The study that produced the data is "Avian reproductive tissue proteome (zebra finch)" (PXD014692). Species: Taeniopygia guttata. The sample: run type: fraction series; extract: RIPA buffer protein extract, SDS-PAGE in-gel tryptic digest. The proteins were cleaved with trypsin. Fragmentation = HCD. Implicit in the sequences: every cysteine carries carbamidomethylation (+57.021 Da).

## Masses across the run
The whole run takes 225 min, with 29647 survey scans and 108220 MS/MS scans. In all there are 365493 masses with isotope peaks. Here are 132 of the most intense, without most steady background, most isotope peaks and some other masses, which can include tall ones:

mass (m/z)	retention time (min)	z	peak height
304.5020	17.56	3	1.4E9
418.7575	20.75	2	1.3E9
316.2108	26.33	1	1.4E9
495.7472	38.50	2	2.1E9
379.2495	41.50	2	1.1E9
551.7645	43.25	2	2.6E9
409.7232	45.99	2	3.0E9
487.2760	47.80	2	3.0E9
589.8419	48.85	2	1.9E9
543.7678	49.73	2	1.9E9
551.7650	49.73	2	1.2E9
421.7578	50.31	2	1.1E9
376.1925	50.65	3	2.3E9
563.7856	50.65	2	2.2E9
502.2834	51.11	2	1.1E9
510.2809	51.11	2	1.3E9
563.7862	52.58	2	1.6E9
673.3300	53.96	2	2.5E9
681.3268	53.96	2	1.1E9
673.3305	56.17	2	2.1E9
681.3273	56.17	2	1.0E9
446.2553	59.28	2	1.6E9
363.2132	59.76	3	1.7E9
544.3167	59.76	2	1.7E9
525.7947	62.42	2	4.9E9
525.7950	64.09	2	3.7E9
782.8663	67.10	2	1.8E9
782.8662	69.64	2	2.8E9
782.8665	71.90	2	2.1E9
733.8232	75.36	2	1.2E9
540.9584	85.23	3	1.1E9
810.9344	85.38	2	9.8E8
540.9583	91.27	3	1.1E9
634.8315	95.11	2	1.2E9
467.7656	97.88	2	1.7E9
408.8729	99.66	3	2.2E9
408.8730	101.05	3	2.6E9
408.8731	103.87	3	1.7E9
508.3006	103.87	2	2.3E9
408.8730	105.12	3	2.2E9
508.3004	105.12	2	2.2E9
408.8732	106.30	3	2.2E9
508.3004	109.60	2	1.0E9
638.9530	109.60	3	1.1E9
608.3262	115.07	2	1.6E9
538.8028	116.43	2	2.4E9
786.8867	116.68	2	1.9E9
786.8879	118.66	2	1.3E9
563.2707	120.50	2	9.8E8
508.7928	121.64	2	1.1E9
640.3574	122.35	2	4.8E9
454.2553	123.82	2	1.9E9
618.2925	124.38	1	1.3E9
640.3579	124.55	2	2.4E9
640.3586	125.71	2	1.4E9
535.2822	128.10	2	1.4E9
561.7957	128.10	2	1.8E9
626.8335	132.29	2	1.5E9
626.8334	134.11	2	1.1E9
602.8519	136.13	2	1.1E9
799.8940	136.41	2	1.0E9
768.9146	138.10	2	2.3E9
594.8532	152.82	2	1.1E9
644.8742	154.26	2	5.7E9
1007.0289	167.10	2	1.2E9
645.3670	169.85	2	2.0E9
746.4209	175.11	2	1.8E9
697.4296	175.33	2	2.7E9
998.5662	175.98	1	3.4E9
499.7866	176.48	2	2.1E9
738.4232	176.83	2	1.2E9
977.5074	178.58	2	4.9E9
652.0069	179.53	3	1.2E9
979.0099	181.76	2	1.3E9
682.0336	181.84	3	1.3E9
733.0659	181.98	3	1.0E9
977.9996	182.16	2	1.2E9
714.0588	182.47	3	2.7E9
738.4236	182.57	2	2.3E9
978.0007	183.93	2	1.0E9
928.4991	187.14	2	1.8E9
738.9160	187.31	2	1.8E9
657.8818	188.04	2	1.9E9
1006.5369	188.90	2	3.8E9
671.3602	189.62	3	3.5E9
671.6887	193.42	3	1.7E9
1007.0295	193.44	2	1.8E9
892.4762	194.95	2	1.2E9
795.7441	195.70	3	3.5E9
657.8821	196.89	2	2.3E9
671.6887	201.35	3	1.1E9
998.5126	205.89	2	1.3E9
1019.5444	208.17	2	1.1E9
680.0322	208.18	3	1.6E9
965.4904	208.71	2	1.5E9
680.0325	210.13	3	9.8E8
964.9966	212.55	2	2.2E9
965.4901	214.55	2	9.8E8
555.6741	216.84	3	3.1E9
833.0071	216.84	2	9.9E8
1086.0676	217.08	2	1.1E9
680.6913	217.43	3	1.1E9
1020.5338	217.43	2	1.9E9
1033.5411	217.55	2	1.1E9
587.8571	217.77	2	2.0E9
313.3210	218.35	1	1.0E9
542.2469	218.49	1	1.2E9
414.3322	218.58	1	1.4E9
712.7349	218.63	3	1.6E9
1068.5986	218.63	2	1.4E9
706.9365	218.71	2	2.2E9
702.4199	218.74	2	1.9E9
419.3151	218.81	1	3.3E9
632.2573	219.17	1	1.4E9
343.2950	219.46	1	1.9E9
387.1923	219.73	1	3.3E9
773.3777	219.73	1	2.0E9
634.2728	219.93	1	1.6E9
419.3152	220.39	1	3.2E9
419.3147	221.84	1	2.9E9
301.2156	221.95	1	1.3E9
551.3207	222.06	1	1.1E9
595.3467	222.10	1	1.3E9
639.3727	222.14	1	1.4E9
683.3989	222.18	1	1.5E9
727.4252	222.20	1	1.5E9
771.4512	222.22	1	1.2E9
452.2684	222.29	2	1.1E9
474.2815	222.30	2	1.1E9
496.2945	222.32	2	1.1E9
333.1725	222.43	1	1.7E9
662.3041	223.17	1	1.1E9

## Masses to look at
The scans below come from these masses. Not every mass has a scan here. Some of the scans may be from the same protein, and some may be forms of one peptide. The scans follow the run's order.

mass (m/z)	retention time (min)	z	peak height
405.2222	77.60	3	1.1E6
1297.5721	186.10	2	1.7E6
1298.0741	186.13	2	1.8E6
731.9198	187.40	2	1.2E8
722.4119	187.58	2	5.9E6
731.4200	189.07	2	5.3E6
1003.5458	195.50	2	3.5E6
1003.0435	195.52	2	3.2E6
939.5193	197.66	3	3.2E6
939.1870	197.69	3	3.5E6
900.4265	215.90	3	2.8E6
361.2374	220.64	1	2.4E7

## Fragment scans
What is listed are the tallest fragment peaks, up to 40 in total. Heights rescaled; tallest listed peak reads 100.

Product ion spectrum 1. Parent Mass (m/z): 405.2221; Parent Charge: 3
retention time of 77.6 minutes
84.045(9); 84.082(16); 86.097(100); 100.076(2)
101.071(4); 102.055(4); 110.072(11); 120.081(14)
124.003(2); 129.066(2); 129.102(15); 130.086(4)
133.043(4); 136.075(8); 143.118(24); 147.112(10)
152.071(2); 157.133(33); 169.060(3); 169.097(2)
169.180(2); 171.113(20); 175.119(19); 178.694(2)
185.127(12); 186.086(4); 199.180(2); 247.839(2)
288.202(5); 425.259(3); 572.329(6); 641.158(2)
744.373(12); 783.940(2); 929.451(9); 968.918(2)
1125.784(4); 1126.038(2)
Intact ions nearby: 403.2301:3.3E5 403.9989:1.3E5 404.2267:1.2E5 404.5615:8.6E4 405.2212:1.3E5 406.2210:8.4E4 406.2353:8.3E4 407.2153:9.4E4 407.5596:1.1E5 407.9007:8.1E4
Peptide: VALGQGDFHLR via the M+1 peak, probability 0.99
Source protein: Synthesis of cytochrome C oxidase 2 (A0A674GTP2)
Annotation: 175.12 [y1] | 288.20 [y2] | 425.26 [y3] | 572.33 [y4] | 744.37 [y6] | 929.45 [y8] | 171.11 [b2] | 143.12 [a2] | 157.13 [int. AL-CO] | 185.13 [int. AL] | 186.09 [int. GQ] | 84.05 [immonium Q-NH3] | 86.10 [immonium L/I] | 101.07 [immonium Q] | 110.07 [immonium H] | 120.08 [immonium F]

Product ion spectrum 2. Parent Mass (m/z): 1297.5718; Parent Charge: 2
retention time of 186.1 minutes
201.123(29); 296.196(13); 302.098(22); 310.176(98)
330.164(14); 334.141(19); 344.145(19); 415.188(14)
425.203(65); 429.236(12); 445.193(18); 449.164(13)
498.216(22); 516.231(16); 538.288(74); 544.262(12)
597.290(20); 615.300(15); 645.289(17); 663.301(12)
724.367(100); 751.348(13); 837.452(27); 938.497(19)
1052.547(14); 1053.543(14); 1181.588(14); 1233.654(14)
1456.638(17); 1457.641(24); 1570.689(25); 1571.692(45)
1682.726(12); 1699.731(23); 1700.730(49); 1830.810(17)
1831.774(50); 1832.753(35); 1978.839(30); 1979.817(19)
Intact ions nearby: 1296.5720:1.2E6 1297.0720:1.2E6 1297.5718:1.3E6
Peptide: VTLDDAFMENCDENTLWLDYK via the M+2 peak, probability 0.70 / VTLDDAFMEN(+0.98)CDENTLWLDYK via the M+1 peak, probability 0.25
Source protein: Pyruvate kinase (PKM, A0A674G9S6)
Annotation, taking the likeliest candidate: 310.18 [y2] | 425.20 [y3] | 538.29 [y4] | 724.37 [y5] | 837.45 [y6] | 938.50 [y7] | 1052.55 [y8] | 1181.59 [y9] | 1456.64 [y11] | 1570.69 [y12] | 1699.73 [y13] | 201.12 [b2] | 429.24 [b4] | 544.26 [b5] | 615.30 [b6] | 296.20 [b3-H2O] | 597.29 [b6-H2O] | 302.10 [int. DDA] | 330.16 [int. TLD] | 334.14 [int. DAF] | 344.15 [int. LDD] | 445.19 [int. TLDD] | 449.16 [int. DDAF] | 1053.54 [y8 iso1] | 1457.64 [y11 iso1] | 1571.69 [y12 iso1] | 1700.73 [y13 iso1]

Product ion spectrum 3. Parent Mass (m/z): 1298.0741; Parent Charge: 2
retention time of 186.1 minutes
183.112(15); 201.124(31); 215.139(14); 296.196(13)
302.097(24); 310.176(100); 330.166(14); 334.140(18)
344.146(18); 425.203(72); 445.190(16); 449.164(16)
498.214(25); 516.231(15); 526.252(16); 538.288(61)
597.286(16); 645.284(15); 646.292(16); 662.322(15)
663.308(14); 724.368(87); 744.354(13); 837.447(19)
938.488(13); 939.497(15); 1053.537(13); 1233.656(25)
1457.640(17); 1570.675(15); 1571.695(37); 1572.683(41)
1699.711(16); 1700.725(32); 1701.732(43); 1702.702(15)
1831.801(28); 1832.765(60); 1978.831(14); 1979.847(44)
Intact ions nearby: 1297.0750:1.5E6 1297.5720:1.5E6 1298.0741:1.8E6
Peptide: VTLDDAFMENCDENTLWLDYK via the M+3 peak, probability 0.75 / VTLDDAFMENCDEN(+0.98)TLWLDYK via the M+2 peak, probability 0.15
Source protein: Pyruvate kinase (PKM, A0A674G9S6)
Annotation, taking the likeliest candidate: 310.18 [y2] | 425.20 [y3] | 538.29 [y4] | 724.37 [y5] | 837.45 [y6] | 938.49 [y7] | 1570.68 [y12] | 1699.71 [y13] | 201.12 [b2] | 183.11 [b2-H2O] | 296.20 [b3-H2O] | 526.25 [b5-H2O] | 597.29 [b6-H2O] | 744.35 [b7-H2O] | 215.14 [int. TL] | 302.10 [int. DDA] | 330.17 [int. TLD] | 334.14 [int. DAF] | 344.15 [int. LDD] | 445.19 [int. TLDD] | 449.16 [int. DDAF] | 939.50 [y7 iso1] | 1700.73 [y13 iso1] | 1701.73 [y13 iso2]

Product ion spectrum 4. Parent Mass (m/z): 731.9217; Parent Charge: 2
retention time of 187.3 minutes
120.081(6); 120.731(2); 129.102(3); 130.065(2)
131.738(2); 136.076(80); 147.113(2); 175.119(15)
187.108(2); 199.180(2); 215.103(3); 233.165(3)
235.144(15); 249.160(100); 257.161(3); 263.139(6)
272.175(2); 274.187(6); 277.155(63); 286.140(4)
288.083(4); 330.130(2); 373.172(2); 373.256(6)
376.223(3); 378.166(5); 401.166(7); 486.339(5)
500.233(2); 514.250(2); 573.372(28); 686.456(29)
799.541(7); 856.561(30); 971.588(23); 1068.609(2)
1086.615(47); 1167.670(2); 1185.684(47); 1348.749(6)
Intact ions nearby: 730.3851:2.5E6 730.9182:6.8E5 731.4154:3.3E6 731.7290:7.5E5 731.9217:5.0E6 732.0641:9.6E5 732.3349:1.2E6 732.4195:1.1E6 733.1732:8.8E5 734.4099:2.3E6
Peptide: IYVDDGLISLVVR via the M+1 peak, probability 0.99
Source protein: Pyruvate kinase (PKM, A0A674G9S6)
Annotation: 175.12 [y1] | 274.19 [y2] | 373.26 [y3] | 486.34 [y4] | 573.37 [y5] | 686.46 [y6] | 799.54 [y7] | 856.56 [y8] | 971.59 [y9] | 1086.62 [y10] | 1185.68 [y11] | 1348.75 [y12] | 277.16 [b2] | 376.22 [b3] | 257.16 [y2-NH3] | 1068.61 [y10-H2O] | 1167.67 [y11-H2O] | 249.16 [a2] | 187.11 [int. VD-CO] | 215.10 [int. VD] | 235.14 [int. YV-CO] | 263.14 [int. YV] | 286.14 [int. DGL] | 288.08 [int. DDG] | 330.13 [int. VDD] | 378.17 [int. YVD] | 401.17 [int. DDGL] | 136.08 [immonium Y]

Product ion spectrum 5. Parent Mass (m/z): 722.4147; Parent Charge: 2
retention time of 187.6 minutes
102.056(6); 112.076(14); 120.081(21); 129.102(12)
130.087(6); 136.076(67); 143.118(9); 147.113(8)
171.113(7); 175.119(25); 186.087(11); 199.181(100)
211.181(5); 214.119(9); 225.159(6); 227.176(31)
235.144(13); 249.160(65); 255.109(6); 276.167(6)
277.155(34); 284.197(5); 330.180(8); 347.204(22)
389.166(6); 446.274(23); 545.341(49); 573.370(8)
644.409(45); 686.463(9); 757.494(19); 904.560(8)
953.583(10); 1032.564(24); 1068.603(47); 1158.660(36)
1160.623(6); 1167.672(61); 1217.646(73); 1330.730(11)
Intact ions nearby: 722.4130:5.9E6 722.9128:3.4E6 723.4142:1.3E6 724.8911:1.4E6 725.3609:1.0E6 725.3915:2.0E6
Peptide: IYVDD(-18.01)GLISLVVR, probability 0.75 / IYVD(-18.01)DGLISLVVR, probability 0.10 / none of these, probability 0.15
Source protein: Pyruvate kinase (PKM, A0A674G9S6)
Annotation, taking the likeliest candidate: 175.12 [y1] | 573.37 [y5] | 686.46 [y6] | 953.58 [y9] | 1068.60 [y10] | 1167.67 [y11] | 1330.73 [y12] | 277.16 [b2] | 249.16 [a2] | 284.20 [int. GLI] | 136.08 [immonium Y]

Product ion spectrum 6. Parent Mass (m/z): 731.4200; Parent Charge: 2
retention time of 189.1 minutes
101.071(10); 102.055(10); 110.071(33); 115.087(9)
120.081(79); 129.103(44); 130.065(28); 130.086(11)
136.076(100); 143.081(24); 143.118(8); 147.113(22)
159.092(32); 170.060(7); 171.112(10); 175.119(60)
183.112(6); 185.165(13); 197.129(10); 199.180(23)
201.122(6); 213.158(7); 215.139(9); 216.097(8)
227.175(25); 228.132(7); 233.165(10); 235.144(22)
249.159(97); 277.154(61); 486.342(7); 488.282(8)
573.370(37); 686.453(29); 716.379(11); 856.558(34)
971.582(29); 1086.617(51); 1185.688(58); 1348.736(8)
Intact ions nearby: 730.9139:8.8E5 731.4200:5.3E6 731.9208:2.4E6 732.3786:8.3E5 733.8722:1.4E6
Peptide: IYVDDGLISLVVR, probability 0.99
Source protein: Pyruvate kinase (PKM, A0A674G9S6)
Annotation: 175.12 [y1] | 486.34 [y4] | 573.37 [y5] | 686.45 [y6] | 856.56 [y8] | 971.58 [y9] | 1086.62 [y10] | 1185.69 [y11] | 1348.74 [y12] | 277.15 [b2] | 249.16 [a2] | 143.12 [int. GL-CO] | 171.11 [int. GL] | 183.11 [int. IS-H2O] | 185.17 [int. LV-CO] | 199.18 [int. LI-CO] | 201.12 [int. IS] | 213.16 [int. LV] | 227.18 [int. LI] | 136.08 [immonium Y]

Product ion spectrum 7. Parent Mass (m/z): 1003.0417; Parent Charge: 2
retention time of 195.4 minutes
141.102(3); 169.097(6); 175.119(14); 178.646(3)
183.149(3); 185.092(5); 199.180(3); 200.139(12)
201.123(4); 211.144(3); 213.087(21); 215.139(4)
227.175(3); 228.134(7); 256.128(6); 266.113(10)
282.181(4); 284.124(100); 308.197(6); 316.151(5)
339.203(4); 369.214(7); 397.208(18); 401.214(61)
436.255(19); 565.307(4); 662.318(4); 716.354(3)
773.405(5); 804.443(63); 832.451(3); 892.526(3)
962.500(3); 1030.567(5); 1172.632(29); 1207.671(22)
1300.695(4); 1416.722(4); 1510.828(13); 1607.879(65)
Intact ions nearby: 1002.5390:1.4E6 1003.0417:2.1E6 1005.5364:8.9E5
Peptide: DPALPPLQPLFVTVDPER via the M+1 peak, probability 0.99
Source protein: Synthesis of cytochrome C oxidase 2 (A0A674GTP2)
Annotation: 175.12 [y1] | 401.21 [y3] | 716.35 [y6] | 962.50 [y8] | 1172.63 [y10] | 1300.70 [y11] | 1510.83 [y13] | 1607.88 [y14] | 804.44 [y14++] | 213.09 [b2] | 284.12 [b3] | 397.21 [b4] | 832.45 [b8] | 266.11 [b3-H2O] | 185.09 [a2] | 256.13 [a3] | 369.21 [a4] | 141.10 [int. PA-CO] | 169.10 [int. PA] | 183.15 [int. LP-CO] | 201.12 [int. VT] | 211.14 [int. LP] | 282.18 [int. PAL] | 308.20 [int. LPP] | 316.15 [int. TVD] | 339.20 [int. PLQ] | 436.26 [int. PPLQ]

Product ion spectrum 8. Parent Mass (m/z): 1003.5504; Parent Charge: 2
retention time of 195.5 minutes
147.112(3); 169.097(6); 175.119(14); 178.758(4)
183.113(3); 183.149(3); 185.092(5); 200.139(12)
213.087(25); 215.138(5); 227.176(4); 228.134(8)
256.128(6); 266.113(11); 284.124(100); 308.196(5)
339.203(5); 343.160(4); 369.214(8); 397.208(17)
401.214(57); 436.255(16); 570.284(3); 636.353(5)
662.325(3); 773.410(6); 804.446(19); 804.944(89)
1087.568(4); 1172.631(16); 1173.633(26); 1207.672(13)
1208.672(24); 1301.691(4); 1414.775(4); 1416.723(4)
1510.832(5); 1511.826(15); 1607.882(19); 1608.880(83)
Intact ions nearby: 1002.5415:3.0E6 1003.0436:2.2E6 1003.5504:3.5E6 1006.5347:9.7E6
Peptide: DPALPPLQPLFVTVDPER via the M+2 peak, probability 0.75 / DPALPPLQ(+0.98)PLFVTVDPER via the M+1 peak, probability 0.15
Source protein: Synthesis of cytochrome C oxidase 2 (A0A674GTP2)
Annotation, taking the likeliest candidate: 175.12 [y1] | 401.21 [y3] | 1172.63 [y10] | 1510.83 [y13] | 1607.88 [y14] | 804.45 [y14++] | 213.09 [b2] | 284.12 [b3] | 397.21 [b4] | 266.11 [b3-H2O] | 185.09 [a2] | 256.13 [a3] | 369.21 [a4] | 169.10 [int. PA] | 308.20 [int. LPP] | 339.20 [int. PLQ] | 436.26 [int. PPLQ] | 804.94 [y14++ iso1] | 1173.63 [y10 iso1] | 1511.83 [y13 iso1] | 1608.88 [y14 iso1]

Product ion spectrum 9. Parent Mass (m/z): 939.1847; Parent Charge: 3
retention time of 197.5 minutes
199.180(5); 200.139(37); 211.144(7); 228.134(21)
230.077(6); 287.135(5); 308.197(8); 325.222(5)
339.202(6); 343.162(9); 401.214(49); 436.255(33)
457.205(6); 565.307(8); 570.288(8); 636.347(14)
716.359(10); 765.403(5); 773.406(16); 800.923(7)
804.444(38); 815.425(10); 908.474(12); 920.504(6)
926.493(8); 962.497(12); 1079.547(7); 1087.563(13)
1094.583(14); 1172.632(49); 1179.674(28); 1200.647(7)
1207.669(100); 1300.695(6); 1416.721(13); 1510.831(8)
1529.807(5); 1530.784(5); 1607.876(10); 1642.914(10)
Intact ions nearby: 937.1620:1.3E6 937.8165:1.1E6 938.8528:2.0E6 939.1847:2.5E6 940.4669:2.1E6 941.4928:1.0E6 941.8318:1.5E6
Peptide: AVELLERDPALPPLQPLFVTVDPER via the M+1 peak, probability 0.90
Source protein: Synthesis of cytochrome C oxidase 2 (A0A674GTP2)
Annotation: 401.21 [y3] | 716.36 [y6] | 815.43 [y7] | 962.50 [y8] | 1172.63 [y10] | 1300.70 [y11] | 1510.83 [y13] | 1607.88 [y14] | 804.44 [y14++] | 926.49 [b8] | 1094.58 [b10] | 1207.67 [b11] | 1642.91 [b15] | 287.14 [y2-NH3] | 1179.67 [a11] | 211.14 [int. LP] | 308.20 [int. LPP] | 339.20 [int. PLQ] | 436.26 [int. PPLQ]

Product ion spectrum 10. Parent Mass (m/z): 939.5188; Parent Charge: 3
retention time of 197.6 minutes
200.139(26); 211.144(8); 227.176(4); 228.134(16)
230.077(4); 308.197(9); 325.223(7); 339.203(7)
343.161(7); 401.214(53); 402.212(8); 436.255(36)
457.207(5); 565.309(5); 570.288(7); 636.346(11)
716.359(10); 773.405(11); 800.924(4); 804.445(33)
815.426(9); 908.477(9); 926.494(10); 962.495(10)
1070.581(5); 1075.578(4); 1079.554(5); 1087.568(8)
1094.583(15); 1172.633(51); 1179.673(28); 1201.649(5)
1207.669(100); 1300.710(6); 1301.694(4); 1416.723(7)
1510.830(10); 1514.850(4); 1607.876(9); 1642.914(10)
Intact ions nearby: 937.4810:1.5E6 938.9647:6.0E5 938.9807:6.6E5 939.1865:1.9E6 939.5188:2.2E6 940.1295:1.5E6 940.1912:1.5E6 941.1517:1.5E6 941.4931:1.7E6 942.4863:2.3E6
Peptide: AVELLERDPALPPLQPLFVTVDPER via the M+2 peak, probability 0.99
Source protein: Synthesis of cytochrome C oxidase 2 (A0A674GTP2)
Annotation: 401.21 [y3] | 716.36 [y6] | 815.43 [y7] | 962.50 [y8] | 1075.58 [y9] | 1172.63 [y10] | 1510.83 [y13] | 1607.88 [y14] | 804.45 [y14++] | 1201.65 [y21++] | 926.49 [b8] | 1094.58 [b10] | 1207.67 [b11] | 1514.85 [b14] | 1642.91 [b15] | 908.48 [b8-H2O] | 1179.67 [a11] | 211.14 [int. LP] | 227.18 [int. LL] | 308.20 [int. LPP] | 339.20 [int. PLQ] | 436.26 [int. PPLQ]

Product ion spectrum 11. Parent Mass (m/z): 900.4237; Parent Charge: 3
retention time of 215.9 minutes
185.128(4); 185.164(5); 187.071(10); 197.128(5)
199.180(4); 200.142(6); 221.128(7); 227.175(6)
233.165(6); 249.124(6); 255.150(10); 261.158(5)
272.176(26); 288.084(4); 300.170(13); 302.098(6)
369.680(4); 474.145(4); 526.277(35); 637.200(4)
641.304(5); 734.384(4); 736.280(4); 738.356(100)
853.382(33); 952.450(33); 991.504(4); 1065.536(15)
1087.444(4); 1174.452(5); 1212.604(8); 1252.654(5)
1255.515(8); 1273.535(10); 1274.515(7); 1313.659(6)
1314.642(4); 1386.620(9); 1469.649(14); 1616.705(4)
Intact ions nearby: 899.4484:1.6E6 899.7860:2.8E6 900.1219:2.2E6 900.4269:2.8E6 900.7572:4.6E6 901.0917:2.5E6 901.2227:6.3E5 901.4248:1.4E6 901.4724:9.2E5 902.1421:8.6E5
Peptide: DADGDYVVDHSVLTFLVDPDGFFR, probability 0.99
Source protein: Synthesis of cytochrome C oxidase 2 (A0A674GTP2)
Annotation: 526.28 [y4] | 641.30 [y5] | 738.36 [y6] | 369.68 [y6++] | 853.38 [y7] | 952.45 [y8] | 1065.54 [y9] | 1212.60 [y10] | 1313.66 [y11] | 187.07 [b2] | 302.10 [b3] | 474.15 [b5] | 637.20 [b6] | 736.28 [b7] | 1087.44 [b10] | 1174.45 [b11] | 1273.54 [b12] | 1386.62 [b13] | 1255.52 [b12-H2O] | 1469.65 [b14-H2O] | 1616.71 [b15-H2O] | 221.13 [int. TF-CO] | 233.17 [int. FL-CO] | 249.12 [int. TF] | 261.16 [int. FL] | 288.08 [int. DGD]

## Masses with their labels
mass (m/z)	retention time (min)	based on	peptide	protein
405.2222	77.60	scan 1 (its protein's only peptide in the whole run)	VALGQGDFHLR via the M+1 peak	Synthesis of cytochrome C oxidase 2 (A0A674GTP2) (rests on one peptide)
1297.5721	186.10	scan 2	VTLDDAFMENCDENTLWLDYK via the M+2 peak (uncertain)	PKM
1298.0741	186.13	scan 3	VTLDDAFMENCDENTLWLDYK via the M+3 peak (uncertain)	PKM
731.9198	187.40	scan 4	IYVDDGLISLVVR via the M+1 peak	PKM
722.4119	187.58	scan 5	IYVDD(-18.01)GLISLVVR (site uncertain)	PKM
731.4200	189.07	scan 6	IYVDDGLISLVVR	PKM
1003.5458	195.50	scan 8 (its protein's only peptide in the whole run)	DPALPPLQPLFVTVDPER via the M+2 peak (uncertain)	Synthesis of cytochrome C oxidase 2 (A0A674GTP2) (rests on one peptide)
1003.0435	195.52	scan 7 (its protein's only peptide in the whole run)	DPALPPLQPLFVTVDPER via the M+1 peak	Synthesis of cytochrome C oxidase 2 (A0A674GTP2) (rests on one peptide)
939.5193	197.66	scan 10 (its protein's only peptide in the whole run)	AVELLERDPALPPLQPLFVTVDPER via the M+2 peak	Synthesis of cytochrome C oxidase 2 (A0A674GTP2) (rests on one peptide)
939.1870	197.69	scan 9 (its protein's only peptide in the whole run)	AVELLERDPALPPLQPLFVTVDPER via the M+1 peak	Synthesis of cytochrome C oxidase 2 (A0A674GTP2) (rests on one peptide)
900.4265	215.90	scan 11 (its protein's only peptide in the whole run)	DADGDYVVDHSVLTFLVDPDGFFR	Synthesis of cytochrome C oxidase 2 (A0A674GTP2) (rests on one peptide)
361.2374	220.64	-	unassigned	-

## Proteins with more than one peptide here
- Scans 1, 7, 8, 9, 10 and 11: 4 peptides of Synthesis of cytochrome C oxidase 2 (A0A674GTP2). These scans cover residues 120-130, 170-194 and 238-261 of its 293 residues.
- Scans 2, 3, 4, 5 and 6: 2 peptides of Pyruvate kinase (PKM, A0A674G9S6). These scans cover residues 166-186 and 198-210 of its 555 residues.